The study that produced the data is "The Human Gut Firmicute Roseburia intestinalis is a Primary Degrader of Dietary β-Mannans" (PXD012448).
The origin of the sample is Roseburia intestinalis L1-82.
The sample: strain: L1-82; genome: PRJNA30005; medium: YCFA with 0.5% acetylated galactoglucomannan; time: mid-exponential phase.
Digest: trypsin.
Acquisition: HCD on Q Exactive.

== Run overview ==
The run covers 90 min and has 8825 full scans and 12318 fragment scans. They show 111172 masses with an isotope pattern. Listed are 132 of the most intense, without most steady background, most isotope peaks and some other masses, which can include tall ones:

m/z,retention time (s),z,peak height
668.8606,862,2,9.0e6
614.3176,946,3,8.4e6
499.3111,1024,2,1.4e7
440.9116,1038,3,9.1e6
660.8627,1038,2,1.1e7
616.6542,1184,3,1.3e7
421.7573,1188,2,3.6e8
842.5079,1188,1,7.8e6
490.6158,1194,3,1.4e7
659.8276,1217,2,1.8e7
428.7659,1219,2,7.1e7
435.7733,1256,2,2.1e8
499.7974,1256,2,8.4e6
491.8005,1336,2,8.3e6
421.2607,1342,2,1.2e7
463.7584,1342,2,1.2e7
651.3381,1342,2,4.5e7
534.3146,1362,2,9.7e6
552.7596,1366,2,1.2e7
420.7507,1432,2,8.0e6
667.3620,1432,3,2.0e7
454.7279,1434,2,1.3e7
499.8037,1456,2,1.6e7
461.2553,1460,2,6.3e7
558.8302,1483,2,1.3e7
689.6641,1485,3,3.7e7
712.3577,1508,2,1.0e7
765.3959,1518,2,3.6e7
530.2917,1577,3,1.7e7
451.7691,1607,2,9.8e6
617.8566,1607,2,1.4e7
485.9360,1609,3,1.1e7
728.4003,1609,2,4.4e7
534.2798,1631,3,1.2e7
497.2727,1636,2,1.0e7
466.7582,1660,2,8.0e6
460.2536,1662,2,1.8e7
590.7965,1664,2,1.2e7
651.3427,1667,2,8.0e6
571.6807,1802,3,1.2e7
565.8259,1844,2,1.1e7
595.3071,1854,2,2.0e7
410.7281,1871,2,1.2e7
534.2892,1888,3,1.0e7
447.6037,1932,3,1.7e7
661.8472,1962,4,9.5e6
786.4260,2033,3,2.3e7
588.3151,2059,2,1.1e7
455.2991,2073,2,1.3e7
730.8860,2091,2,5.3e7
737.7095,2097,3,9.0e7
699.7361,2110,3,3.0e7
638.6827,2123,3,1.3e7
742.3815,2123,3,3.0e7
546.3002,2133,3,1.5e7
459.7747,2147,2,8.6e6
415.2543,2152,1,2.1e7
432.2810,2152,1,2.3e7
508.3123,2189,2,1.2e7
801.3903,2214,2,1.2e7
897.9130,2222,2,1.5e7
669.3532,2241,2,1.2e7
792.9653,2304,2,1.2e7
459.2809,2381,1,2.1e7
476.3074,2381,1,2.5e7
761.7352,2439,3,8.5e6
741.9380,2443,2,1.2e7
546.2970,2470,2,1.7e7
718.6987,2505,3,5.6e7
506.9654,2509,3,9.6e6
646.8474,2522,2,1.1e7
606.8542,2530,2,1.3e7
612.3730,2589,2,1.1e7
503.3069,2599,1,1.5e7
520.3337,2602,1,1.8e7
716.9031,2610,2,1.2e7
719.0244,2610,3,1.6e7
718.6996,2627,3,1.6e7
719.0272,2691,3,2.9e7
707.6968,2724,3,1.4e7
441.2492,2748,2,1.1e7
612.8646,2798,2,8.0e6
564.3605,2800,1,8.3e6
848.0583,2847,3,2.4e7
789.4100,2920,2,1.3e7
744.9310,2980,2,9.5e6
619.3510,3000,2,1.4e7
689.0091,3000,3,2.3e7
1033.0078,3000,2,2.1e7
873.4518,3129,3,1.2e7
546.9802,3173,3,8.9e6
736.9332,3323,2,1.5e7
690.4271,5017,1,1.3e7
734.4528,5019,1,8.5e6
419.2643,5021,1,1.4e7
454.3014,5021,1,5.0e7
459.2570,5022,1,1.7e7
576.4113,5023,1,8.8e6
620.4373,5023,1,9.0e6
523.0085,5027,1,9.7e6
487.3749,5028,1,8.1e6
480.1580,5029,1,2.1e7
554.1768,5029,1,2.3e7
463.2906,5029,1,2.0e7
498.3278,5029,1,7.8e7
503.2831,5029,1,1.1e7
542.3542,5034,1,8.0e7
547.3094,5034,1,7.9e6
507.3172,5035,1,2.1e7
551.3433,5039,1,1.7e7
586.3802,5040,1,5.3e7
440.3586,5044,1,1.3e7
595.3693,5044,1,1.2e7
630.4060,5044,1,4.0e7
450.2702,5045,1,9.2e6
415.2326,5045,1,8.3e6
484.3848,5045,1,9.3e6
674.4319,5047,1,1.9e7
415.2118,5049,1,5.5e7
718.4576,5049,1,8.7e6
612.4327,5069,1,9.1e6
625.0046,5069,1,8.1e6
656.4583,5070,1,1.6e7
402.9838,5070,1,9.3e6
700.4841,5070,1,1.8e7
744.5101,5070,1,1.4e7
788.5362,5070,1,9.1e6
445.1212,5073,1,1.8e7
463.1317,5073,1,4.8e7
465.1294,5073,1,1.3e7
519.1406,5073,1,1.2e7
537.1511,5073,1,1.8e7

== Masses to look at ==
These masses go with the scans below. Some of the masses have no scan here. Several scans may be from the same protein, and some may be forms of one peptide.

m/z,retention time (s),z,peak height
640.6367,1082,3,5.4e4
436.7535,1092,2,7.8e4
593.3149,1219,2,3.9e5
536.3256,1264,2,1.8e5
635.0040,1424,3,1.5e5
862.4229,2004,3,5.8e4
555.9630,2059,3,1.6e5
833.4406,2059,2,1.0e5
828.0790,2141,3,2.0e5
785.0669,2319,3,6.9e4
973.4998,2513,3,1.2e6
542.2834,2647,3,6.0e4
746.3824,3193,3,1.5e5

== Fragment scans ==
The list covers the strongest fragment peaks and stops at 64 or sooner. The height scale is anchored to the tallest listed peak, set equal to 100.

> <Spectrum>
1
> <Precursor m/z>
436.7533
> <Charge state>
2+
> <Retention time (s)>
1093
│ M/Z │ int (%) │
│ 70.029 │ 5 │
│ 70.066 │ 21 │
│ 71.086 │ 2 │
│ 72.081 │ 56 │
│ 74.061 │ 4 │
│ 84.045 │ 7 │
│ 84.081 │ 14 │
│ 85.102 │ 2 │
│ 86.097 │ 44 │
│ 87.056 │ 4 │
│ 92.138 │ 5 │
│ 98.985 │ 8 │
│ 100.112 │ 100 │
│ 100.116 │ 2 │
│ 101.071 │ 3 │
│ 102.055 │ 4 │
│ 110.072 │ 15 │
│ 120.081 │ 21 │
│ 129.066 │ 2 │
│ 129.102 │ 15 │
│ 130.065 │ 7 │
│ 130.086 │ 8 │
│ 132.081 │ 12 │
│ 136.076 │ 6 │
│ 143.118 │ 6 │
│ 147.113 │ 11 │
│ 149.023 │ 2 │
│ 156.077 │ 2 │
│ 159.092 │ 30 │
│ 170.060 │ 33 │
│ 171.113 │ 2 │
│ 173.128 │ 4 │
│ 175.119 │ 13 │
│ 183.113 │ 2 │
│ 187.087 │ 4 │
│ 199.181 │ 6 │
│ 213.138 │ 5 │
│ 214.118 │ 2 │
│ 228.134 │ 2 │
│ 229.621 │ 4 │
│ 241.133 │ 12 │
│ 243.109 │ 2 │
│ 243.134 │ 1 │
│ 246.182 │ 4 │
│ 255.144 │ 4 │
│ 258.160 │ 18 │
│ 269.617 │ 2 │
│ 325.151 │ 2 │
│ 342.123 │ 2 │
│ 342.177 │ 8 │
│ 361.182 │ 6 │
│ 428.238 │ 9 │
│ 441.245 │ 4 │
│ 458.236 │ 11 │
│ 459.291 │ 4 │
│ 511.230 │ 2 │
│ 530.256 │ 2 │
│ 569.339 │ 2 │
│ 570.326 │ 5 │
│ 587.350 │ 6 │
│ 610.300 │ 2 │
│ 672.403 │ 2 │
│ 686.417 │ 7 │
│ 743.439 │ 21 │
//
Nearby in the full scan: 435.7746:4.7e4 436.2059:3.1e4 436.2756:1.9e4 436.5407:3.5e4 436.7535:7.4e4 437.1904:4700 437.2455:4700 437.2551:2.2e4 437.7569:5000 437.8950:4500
Likeliest peptide: WVQNVVK (secure)
Labelled peaks:
  72.081 imm V
  159.092 imm W
  258.160 a(2)
  129.102 y(1)-H2O
  84.081 imm K-NH3
  147.113 y(1)
  428.238 prec-NH3++
  130.086 y(1)-NH3
  342.177 internal VQN
  686.417 y(6)
  84.045 imm Q-NH3
  587.350 y(5)
  570.326 y(5)-NH3
  246.182 y(2)
  87.056 imm N
  441.245 internal VQNV
  459.291 y(4)
  101.071 imm Q
  511.230 b(4)-NH3
  610.300 b(5)-NH3

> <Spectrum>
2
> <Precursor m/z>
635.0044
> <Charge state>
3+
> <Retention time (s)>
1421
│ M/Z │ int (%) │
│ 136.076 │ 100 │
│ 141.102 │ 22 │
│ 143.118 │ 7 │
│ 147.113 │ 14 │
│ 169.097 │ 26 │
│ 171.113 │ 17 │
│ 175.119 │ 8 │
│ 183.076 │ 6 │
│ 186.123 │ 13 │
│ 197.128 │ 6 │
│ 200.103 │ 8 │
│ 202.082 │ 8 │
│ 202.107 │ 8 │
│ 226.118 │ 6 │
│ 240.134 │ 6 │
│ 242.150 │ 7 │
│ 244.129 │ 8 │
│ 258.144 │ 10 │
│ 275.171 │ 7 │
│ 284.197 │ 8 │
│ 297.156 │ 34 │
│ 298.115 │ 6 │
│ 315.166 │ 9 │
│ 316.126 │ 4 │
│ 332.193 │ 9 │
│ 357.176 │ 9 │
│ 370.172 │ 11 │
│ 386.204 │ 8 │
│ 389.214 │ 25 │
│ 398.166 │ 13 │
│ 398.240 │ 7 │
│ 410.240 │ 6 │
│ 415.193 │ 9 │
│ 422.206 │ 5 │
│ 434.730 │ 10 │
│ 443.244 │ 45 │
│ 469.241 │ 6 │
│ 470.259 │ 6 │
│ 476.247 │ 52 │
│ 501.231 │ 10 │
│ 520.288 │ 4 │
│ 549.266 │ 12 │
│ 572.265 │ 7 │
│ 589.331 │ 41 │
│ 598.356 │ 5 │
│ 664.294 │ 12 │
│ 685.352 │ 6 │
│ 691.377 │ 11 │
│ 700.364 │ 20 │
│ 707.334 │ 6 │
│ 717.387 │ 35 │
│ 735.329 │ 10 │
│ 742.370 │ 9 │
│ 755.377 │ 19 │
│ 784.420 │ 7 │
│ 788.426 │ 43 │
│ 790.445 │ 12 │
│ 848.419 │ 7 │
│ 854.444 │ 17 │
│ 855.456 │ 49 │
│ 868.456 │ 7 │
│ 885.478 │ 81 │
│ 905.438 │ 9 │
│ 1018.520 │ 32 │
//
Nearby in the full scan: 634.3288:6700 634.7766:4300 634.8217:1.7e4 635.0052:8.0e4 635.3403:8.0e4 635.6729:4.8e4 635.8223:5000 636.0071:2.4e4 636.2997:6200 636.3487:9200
Likeliest peptide: IGLADKADAYPAQLSGGQK (secure)
Labelled peaks:
  136.076 imm Y
  885.478 y(9)
  476.247 y(5)
  855.456 b(9)
  443.244 y(9)++
  788.426 y(8)
  589.331 y(6)
  717.387 y(7)
  297.156 internal PAQ
  1018.520 b(10)
  169.097 internal PA
  389.214 y(4)
  141.102 internal PA-CO
  700.364 y(7)-NH3
  171.113 b(2)
  147.113 y(1)
  258.144 y(2)-NH3
  434.730 y(9)-NH3++
  332.193 y(3)
  315.166 y(3)-NH3
  357.176 internal GLAD
  284.197 b(3)
  200.103 internal AQ
  386.204 y(8)-NH3++
  244.129 internal DK
  275.171 y(2)
  242.150 internal QL
  784.420 b(8)
  868.456 y(9)-NH3
  143.118 a(2)
  470.259 b(5)
  410.240 internal PAQL
  598.356 b(6)
Further peaks fit a co-eluting peptide: GGSNVVGYLM(+15.99)QK (2+, m/z 634.82): b(3) 202.082, b(4) 316.126, b(5) 415.193, y(3) 422.206, y(6) 755.377, y(7) 854.444

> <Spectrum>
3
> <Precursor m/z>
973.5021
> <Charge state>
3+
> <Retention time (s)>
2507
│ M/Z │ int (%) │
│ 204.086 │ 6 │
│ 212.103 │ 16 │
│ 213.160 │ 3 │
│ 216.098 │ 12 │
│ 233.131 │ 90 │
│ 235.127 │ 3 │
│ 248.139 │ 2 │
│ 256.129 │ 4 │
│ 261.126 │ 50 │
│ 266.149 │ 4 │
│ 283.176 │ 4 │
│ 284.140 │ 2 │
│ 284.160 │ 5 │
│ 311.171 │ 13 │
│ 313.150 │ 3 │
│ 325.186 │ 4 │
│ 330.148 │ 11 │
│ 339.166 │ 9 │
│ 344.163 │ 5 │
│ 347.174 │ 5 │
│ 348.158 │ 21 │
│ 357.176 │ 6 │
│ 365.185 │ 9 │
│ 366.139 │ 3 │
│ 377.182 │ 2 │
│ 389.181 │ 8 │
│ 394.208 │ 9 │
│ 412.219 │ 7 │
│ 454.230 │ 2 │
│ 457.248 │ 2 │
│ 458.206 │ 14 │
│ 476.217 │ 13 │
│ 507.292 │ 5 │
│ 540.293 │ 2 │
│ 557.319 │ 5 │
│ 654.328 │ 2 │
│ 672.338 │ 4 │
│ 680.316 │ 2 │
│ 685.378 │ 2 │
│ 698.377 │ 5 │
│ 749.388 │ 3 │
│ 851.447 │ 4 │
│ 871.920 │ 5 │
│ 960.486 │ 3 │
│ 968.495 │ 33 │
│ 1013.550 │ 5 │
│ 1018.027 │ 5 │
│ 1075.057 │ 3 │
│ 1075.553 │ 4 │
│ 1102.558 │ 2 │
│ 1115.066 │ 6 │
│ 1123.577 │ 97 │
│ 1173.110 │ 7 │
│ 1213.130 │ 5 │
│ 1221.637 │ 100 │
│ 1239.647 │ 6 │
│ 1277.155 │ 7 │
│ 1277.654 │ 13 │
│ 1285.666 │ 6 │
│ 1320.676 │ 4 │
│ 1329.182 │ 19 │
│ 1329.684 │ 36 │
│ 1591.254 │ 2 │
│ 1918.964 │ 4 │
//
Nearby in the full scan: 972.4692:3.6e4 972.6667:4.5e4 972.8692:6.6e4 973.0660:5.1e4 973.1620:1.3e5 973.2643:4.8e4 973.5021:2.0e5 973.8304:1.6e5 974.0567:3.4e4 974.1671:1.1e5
Likeliest peptide: not identified

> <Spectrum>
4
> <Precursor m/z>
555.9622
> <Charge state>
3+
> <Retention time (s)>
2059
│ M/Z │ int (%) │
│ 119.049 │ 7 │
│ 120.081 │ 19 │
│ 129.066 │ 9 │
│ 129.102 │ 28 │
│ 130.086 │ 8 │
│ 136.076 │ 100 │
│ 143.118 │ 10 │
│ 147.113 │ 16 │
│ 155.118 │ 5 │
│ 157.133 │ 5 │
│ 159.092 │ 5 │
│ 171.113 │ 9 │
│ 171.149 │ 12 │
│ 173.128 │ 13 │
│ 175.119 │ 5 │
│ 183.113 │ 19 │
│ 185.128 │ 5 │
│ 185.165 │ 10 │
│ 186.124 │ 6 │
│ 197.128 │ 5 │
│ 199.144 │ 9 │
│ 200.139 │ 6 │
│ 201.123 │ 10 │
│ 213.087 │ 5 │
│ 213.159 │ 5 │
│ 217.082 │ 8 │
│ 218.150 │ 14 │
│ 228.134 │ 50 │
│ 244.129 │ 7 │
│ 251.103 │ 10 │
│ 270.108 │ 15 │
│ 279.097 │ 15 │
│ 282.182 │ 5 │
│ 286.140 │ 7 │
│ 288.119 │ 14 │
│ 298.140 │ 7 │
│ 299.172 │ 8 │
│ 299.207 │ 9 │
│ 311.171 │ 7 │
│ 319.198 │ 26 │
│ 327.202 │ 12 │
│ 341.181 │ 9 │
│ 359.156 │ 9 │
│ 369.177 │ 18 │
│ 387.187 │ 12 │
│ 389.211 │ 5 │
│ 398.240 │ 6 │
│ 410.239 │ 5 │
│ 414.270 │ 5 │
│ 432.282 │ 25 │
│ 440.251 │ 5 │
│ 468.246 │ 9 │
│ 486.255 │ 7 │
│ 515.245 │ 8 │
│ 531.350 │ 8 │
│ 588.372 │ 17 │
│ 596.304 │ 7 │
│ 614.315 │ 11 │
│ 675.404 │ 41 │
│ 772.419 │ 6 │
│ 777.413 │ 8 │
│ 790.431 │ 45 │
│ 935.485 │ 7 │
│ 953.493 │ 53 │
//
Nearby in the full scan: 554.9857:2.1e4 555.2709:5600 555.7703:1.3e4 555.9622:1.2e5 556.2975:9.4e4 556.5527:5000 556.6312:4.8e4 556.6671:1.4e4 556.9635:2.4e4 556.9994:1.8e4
Likeliest peptide: GAVVADTVYDSGVLTAK (secure)
Labelled peaks:
  136.076 imm Y
  953.493 y(9)
  228.134 b(3)
  790.431 y(8)
  675.404 y(7)
  129.102 y(1)-H2O
  319.198 y(3)
  432.282 y(4)
  588.372 y(6)
  147.113 y(1)
  279.097 internal YD
  270.108 internal ADT-H2O
  218.150 y(2)
  288.119 internal ADT
  171.149 internal VV-CO
  327.202 b(4)
  387.187 internal VADT
  614.315 b(7)
  251.103 internal YD-CO
  185.165 internal VL-CO
  201.123 y(2)-NH3
  143.118 internal AV-CO
  359.156 internal DSGV
  199.144 internal VV
  129.066 b(2)
  171.113 internal AV
  468.246 y(9)-H2O++
  299.207 a(4)
  217.082 internal DT
  531.350 y(5)
  130.086 y(1)-NH3
  596.304 b(7)-H2O
  286.140 internal VAD
  244.129 internal SGV
  935.485 y(9)-H2O
  398.240 b(5)
  200.139 a(3)
  772.419 y(8)-H2O
  414.270 y(4)-H2O
  213.159 internal VL

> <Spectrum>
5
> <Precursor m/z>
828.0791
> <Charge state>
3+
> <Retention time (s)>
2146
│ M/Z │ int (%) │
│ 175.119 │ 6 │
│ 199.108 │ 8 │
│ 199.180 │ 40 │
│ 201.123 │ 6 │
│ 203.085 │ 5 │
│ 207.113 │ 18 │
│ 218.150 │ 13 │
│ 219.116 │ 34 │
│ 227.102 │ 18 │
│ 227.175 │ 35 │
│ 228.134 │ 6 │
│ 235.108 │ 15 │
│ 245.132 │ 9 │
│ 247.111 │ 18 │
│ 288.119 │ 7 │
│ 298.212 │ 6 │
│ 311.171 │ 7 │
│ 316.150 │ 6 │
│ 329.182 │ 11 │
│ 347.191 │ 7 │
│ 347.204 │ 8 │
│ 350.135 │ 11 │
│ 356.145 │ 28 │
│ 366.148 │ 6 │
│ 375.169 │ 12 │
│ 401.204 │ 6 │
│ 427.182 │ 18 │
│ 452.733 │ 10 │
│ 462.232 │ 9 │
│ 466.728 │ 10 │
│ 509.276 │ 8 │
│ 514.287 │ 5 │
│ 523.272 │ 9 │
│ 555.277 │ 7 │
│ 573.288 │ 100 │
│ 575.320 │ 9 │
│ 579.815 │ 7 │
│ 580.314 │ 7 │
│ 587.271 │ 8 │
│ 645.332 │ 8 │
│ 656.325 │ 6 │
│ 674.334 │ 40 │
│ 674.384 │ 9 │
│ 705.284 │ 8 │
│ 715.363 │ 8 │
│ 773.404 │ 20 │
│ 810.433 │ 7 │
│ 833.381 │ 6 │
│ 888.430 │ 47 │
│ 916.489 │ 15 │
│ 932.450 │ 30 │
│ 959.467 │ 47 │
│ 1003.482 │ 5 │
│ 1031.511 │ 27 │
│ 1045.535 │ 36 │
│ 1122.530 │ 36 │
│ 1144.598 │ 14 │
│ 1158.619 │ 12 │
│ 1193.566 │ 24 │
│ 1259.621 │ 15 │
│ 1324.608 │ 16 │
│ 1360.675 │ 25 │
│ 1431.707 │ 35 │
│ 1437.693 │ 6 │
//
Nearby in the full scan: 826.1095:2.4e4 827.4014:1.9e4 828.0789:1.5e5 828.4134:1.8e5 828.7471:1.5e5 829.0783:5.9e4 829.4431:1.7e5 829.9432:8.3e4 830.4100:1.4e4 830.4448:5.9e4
Likeliest peptide: M(+15.99)VQTNDKVIIMAYADVTPEEAK (secure)
Labelled peaks:
  573.288 y(5)
  959.467 y(9)
  888.430 y(8)
  674.334 y(6)
  199.180 internal II-CO
  1045.535 b(9)
  1122.530 y(10)
  227.175 internal II
  219.116 a(2)
  932.450 b(8)
  356.145 internal PEE
  1193.566 y(11)
  773.404 y(7)
  207.113 internal AY-CO
  247.111 b(2)
  227.102 internal PE
  427.182 internal PEEA
  1324.608 y(12)
  235.108 internal AY
  218.150 y(2)
  1158.619 b(10)
  375.169 b(3)
  329.182 y(3)-H2O
  350.135 internal YAD
  466.728 b(8)++
  245.132 internal IM
  523.272 b(9)++
  705.284 b(6)
  645.332 b(11)++
  199.108 internal TP
  580.314 b(10)++ isotope
  579.815 b(10)++
  311.171 b(3)-CH4SO
  555.277 y(5)-H2O
  347.191 y(3)
  656.325 y(6)-H2O
  316.150 internal DVT
  201.123 y(2)-NH3
  1437.693 y(13)
  366.148 internal MAY
  228.134 internal VQ
  833.381 b(7)
  203.085 internal MA

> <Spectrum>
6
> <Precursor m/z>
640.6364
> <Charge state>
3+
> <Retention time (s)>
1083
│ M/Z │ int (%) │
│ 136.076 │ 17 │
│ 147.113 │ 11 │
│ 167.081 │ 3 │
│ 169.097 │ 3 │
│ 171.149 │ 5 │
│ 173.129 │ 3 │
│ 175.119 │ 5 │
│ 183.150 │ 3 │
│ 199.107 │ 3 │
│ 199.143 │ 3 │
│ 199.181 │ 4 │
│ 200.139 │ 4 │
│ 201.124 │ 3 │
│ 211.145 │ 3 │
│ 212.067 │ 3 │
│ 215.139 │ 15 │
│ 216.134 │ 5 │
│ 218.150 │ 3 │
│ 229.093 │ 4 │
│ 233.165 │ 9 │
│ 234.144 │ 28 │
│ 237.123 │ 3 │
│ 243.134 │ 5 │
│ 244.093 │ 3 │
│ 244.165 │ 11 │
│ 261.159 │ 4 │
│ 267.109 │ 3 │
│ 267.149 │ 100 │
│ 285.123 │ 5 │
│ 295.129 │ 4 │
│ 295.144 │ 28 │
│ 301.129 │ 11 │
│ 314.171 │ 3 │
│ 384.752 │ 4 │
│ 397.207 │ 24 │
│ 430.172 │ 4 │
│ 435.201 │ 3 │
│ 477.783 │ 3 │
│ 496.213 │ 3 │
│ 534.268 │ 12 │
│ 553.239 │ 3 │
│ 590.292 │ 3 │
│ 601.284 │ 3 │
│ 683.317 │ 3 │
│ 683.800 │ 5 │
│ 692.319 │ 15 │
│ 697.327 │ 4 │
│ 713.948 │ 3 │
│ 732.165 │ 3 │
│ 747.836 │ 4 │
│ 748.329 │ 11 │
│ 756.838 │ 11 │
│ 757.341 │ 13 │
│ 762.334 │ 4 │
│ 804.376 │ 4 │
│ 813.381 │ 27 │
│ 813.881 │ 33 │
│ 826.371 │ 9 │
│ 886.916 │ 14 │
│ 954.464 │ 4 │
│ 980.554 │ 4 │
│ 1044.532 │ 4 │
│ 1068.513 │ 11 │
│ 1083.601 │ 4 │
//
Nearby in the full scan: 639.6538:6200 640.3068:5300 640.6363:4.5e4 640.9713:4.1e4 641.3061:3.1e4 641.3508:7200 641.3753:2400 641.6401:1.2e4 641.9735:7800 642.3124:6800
Likeliest peptide: FFLENNSNKEYHYSK (secure)
Labelled peaks:
  267.149 a(2)
  813.881 y(13)++ isotope
  295.144 b(2)
  234.144 y(2)
  813.381 y(13)++
  397.207 y(3)
  136.076 imm Y
  215.139 internal LE-CO
  692.319 y(11)++
  886.916 y(14)++
  757.341 y(12)++ isotope
  534.268 y(4)
  1068.513 y(8)
  147.113 y(1)
  748.329 b(6)-NH3
  756.838 y(12)++
  301.129 internal YH
  826.371 y(6)
  233.165 internal FL-CO
  683.800 y(11)-NH3++
  243.134 internal LE
  216.134 y(2)-H2O
  261.159 internal FL
  747.836 y(12)-H2O++
  229.093 internal NN
  954.464 y(7)
  804.376 y(13)-H2O++
  697.327 y(5)
  430.172 internal EYH
  244.093 internal EN
  683.317 y(11)-H2O++
  199.107 y(3)++

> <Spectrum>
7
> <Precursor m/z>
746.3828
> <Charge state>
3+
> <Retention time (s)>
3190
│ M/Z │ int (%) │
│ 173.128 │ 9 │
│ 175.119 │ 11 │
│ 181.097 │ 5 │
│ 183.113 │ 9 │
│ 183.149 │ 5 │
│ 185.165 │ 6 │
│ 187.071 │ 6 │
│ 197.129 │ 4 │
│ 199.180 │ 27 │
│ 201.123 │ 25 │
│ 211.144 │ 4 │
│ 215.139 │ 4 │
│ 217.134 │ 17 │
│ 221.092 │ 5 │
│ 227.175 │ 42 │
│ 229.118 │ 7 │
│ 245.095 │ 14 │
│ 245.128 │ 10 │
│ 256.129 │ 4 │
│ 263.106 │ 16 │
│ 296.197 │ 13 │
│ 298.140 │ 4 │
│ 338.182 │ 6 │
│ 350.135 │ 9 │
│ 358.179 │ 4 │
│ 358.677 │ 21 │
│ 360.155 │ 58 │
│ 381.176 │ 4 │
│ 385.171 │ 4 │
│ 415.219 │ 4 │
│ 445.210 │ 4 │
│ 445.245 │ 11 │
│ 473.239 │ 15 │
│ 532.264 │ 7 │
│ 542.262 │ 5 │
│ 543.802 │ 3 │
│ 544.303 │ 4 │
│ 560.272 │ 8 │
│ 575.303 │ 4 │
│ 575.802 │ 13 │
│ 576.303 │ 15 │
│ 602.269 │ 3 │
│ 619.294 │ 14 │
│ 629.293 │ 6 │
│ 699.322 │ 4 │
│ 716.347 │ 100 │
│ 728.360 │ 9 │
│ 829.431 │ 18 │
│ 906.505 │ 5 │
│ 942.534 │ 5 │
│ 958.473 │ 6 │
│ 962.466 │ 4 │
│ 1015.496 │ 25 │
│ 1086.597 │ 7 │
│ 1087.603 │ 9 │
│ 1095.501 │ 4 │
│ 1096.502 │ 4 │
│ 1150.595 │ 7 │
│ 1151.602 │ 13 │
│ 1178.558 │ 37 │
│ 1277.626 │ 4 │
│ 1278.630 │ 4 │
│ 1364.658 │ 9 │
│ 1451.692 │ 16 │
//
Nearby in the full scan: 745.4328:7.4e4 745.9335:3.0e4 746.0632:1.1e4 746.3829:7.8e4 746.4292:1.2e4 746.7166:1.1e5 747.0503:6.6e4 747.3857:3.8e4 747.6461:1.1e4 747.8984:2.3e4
Likeliest peptide: LSLPFDISSVYGELPSGHYR (secure)
Labelled peaks:
  716.347 y(6)
  360.155 internal PFD
  1178.558 y(10)
  1015.496 y(9)
  201.123 b(2)
  358.677 y(6)++
  829.431 y(7)
  217.134 internal PF-CO
  1451.692 y(13)
  473.239 internal LPFD
  619.294 y(5)
  296.197 b(3)-H2O
  445.245 internal SLPF
  175.119 y(1)
  245.128 internal PF
  1364.658 y(12)
  173.128 a(2)
  183.113 b(2)-H2O
  350.135 internal YGE
  560.272 internal PFDIS
  532.264 y(4)
  229.118 internal DI
  338.182 y(2)
  958.473 y(8)
  187.071 internal GE
  221.092 internal YG
  183.149 internal LP-CO
  699.322 y(6)-NH3
  415.219 y(7)++
  1278.630 y(11) isotope
  211.144 internal LP
  1277.626 y(11)
  962.466 y(17)++
  602.269 y(5)-NH3

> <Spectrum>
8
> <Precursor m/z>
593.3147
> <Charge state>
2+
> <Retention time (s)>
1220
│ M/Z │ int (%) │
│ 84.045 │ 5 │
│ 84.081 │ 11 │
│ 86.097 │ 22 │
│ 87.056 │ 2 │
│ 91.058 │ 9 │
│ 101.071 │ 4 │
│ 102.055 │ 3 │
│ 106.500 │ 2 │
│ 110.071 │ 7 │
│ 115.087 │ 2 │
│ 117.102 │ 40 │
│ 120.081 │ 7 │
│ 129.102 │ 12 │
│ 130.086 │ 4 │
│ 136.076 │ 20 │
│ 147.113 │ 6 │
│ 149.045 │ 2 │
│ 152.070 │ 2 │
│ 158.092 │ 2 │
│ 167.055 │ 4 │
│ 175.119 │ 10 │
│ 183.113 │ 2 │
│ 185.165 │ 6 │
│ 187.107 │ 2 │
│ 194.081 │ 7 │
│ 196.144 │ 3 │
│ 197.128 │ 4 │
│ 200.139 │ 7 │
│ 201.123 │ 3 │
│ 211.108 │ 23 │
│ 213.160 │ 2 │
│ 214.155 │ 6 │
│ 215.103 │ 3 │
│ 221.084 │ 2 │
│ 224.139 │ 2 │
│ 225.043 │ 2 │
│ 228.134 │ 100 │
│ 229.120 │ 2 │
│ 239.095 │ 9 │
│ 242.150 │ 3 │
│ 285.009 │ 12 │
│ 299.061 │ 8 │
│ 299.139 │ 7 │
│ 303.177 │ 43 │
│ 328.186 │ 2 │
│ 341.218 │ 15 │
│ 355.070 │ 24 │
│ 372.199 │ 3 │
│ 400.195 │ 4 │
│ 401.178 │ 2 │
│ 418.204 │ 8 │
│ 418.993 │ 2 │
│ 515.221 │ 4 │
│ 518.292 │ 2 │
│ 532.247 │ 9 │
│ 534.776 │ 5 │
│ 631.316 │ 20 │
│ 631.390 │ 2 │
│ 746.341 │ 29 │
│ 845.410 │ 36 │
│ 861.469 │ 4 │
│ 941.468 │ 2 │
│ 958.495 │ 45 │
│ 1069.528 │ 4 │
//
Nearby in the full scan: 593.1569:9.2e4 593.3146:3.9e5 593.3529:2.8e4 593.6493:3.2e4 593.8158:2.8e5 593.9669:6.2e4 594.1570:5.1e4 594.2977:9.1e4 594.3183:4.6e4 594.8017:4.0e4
Likeliest peptide: VQIVDVNN(+0.98)GAR (secure)
Labelled peaks:
  228.134 b(2)
  958.495 y(9)
  303.177 y(3)
  845.410 y(8)
  746.341 y(7)
  211.108 b(2)-NH3
  86.097 imm L/I
  631.316 y(6)
  341.218 b(3)
  175.119 y(1)
  532.247 y(5)
  418.204 y(4)
  200.139 a(2)
  185.165 internal IV-CO
  214.155 internal QI-CO
  534.776 y(10)-H2O++
  84.045 imm Q-NH3
  101.071 imm Q
  1069.528 y(10)-NH3
  400.195 y(4)-H2O
  515.221 y(5)-NH3
  215.103 internal VD
  242.150 internal QI
  213.160 internal IV
  87.056 imm N
  187.107 internal VD-CO
  328.186 internal IVD
  158.092 y(1)-NH3
  941.468 y(9)-NH3
  401.178 y(4)-NH3

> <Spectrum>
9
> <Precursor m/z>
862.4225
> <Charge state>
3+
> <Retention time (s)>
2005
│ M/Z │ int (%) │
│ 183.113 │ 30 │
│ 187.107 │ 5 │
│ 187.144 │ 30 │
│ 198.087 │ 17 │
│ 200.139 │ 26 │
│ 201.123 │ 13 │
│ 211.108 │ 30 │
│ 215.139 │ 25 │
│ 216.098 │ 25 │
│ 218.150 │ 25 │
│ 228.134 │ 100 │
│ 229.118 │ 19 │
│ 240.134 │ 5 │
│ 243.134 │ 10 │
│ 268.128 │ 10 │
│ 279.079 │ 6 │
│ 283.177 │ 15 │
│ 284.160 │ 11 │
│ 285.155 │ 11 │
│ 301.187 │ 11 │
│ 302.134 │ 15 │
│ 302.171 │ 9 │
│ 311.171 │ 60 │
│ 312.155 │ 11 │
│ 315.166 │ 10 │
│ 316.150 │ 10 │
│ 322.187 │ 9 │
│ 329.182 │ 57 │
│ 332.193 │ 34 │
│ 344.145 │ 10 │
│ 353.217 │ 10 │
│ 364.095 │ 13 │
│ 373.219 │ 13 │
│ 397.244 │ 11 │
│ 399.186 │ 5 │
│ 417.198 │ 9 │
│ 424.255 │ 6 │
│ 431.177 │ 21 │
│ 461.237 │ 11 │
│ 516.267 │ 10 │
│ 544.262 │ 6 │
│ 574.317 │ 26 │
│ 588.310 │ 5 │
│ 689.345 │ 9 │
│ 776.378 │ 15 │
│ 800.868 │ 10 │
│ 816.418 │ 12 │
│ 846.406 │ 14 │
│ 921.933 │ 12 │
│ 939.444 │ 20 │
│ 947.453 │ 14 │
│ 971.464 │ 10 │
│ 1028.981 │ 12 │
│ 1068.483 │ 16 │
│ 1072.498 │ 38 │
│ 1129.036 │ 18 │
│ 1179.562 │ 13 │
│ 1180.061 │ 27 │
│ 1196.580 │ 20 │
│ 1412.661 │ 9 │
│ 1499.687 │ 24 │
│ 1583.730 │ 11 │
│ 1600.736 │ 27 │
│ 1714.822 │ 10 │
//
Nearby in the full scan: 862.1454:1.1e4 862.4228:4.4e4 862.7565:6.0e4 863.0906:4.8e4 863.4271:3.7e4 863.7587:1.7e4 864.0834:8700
Likeliest peptide: INTLSDVELTSSEKEYSDLENAK (secure)
Labelled peaks:
  228.134 b(2)
  311.171 b(3)-H2O
  329.182 b(3)
  1072.498 y(19)++
  332.193 y(3)
  187.144 internal TL-CO
  211.108 b(2)-NH3
  1600.736 y(14)
  1180.061 y(21)++ isotope
  200.139 a(2)
  574.317 y(5)
  216.098 internal NT
  218.150 y(2)
  215.139 internal TL
  1499.687 y(13)
  431.177 internal SDVE
  1196.580 y(10)
  939.444 y(8)
  229.118 internal VE
  1129.036 y(20)++
  198.087 internal NT-H2O
  1068.483 y(9)
  776.378 y(7)
  302.134 internal SDV
  1179.562 y(21)++
  201.123 y(2)-NH3
  1028.981 y(18)++
  921.933 y(16)++
  284.160 internal TLS-H2O
  301.187 a(3)
  461.237 y(4)
  312.155 b(3)-NH3
  800.868 y(14)++
  316.150 internal LSD
  243.134 internal EL
  344.145 internal DVE
  315.166 y(3)-NH3
  971.464 y(17)++
  417.198 internal TLSD
  689.345 y(6)
  302.171 internal TLS
  1412.661 y(12)
  424.255 b(4)-H2O

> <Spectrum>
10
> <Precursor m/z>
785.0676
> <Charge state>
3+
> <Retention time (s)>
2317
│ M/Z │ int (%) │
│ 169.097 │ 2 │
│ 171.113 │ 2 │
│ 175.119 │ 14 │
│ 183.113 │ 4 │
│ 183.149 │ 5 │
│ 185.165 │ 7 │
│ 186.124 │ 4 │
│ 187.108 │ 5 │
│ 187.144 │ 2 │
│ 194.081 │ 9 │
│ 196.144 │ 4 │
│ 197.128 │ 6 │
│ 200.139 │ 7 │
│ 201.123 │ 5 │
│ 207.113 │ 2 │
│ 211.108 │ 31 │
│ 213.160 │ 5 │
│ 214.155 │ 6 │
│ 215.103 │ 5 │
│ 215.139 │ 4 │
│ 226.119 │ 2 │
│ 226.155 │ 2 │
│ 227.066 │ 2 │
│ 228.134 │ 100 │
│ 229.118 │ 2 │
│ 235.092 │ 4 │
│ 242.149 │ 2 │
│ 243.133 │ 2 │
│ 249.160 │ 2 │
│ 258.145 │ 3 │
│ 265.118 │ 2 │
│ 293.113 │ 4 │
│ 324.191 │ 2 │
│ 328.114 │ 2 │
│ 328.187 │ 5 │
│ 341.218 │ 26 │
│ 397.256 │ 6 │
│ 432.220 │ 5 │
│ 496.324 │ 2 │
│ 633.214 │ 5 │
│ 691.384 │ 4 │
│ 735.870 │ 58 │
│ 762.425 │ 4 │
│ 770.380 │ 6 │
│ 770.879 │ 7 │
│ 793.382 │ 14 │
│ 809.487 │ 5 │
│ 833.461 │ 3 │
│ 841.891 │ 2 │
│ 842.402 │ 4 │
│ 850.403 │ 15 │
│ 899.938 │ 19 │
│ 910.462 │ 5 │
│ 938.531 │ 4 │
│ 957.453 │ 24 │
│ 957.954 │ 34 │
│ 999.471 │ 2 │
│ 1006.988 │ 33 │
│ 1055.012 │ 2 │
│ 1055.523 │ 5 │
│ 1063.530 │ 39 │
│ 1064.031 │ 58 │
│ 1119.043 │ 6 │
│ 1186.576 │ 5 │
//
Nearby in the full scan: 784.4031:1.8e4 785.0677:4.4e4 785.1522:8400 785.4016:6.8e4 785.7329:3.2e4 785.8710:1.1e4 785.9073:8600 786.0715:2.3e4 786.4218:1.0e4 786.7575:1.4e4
Compared with scan 8, the neutral mass is about 1167.57 Da heavier. Recurring here: scan 8's b(2), b(3) and y(1).
Likeliest peptide: VQIVDVNN(+0.98)GARFETYTIAGER (secure)
Labelled peaks:
  228.134 b(2)
  1064.031 y(19)++ isotope
  735.870 y(13)++
  1063.530 y(19)++
  957.954 y(17)++ isotope
  1006.988 y(18)++
  211.108 b(2)-NH3
  341.218 b(3)
  957.453 y(17)++
  899.938 y(16)++
  850.403 y(15)++
  793.382 y(14)++
  175.119 y(1)
  200.139 a(2)
  185.165 internal IV-CO
  214.155 internal QI-CO
  1119.043 y(20)-NH3++
  197.128 internal TI-H2O
  328.187 internal IVD
  215.103 internal VD
  910.462 y(8)
  432.220 y(4)
  187.108 internal VD-CO
  1055.523 y(19)-NH3++ isotope
  213.160 internal IV
  1186.576 y(10)
  215.139 internal TI
  187.144 internal TI-CO
  841.891 y(15)-NH3++
  1055.012 y(19)-NH3++
  324.191 b(3)-NH3
  242.149 internal QI
  265.118 internal TY

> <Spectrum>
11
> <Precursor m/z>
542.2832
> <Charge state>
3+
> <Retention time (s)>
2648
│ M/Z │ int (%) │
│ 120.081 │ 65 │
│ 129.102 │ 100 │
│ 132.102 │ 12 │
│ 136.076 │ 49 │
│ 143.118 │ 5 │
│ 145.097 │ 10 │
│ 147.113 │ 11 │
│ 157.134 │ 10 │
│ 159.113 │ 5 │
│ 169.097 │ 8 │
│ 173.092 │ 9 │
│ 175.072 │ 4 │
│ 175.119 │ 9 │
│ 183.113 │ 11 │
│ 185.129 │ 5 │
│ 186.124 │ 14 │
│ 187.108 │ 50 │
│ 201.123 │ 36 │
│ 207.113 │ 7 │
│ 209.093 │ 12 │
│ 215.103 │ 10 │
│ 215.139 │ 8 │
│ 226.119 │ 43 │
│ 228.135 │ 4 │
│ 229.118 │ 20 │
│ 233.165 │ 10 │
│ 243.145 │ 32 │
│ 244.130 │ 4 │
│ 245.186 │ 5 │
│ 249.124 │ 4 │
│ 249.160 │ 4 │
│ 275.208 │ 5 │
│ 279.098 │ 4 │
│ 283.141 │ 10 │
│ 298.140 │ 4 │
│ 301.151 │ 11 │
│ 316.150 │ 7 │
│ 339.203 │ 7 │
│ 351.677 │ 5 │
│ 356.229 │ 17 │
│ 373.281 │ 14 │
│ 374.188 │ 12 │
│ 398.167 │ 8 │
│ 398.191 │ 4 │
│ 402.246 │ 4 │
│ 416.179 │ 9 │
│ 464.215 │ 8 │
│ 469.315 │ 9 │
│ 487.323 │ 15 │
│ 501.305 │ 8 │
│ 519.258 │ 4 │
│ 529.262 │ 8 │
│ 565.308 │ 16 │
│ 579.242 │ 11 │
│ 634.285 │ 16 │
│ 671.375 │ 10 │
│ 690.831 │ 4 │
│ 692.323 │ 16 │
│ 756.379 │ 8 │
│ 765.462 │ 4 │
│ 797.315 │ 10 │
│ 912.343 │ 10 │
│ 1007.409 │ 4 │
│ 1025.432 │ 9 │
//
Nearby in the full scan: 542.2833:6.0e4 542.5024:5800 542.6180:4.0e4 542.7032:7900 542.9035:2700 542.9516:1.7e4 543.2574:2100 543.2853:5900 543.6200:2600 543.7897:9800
Likeliest peptide: IDGKDYMSDINKLL (secure)
Labelled peaks:
  136.076 imm Y
  201.123 a(2)
  229.118 b(2)
  356.229 internal INK
  692.323 b(6)
  487.323 y(4)
  373.281 y(3)
  132.102 y(1)
  301.151 internal DGK
  1025.432 b(9)
  416.179 internal DGKD
  469.315 y(4)-H2O
  529.262 b(5)
  464.215 internal GKDY
  756.379 y(13)++
  316.150 internal SDI
  245.186 y(2)
  298.140 internal SDI-H2O
  690.831 b(12)++
  1007.409 b(9)-H2O

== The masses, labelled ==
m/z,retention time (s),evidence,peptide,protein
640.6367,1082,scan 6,FFLENNSNKEYHYSK,Bacterial Ig-like domain-containing protein (C7GC62)
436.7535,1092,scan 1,WVQNVVK,MTP tail tube protein (C7G633)
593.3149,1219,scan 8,VQIVDVNN(+0.98)GAR,panD
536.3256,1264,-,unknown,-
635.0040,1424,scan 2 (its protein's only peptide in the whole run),IGLADKADAYPAQLSGGQK,artM (rests on one peptide)
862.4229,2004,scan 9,INTLSDVELTSSEKEYSDLENAK,Bacterial Ig-like domain-containing protein (C7GC62)
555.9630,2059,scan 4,GAVVADTVYDSGVLTAK,MTP tail tube protein (C7G633)
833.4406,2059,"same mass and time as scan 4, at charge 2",GAVVADTVYDSGVLTAK,MTP tail tube protein (C7G633)
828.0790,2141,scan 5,M(+15.99)VQTNDKVIIMAYADVTPEEAK,panD
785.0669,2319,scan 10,VQIVDVNN(+0.98)GARFETYTIAGER,panD
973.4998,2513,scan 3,unknown,-
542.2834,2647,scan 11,IDGKDYMSDINKLL,MTP tail tube protein (C7G633)
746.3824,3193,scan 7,LSLPFDISSVYGELPSGHYR,Bacterial Ig-like domain-containing protein (C7GC62)

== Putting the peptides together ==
- Scans 1, 4 and 11: 3 peptides of MTP tail tube protein (RIL182_00990, C7G633). These scans cover residues 7-23, 84-90 and 155-168 of its 168 residues.
- Scans 5, 8 and 10: 3 peptides of Aspartate 1-decarboxylase (panD, A0AAQ2UB08). These scans cover residues 44-64 and 78-99 of its 130 residues.
- Scans 6, 7 and 9: 3 peptides of Bacterial Ig-like domain-containing protein (RIL182_02304, C7GC62). These scans cover residues 48-85 and 123-142 of its 170 residues.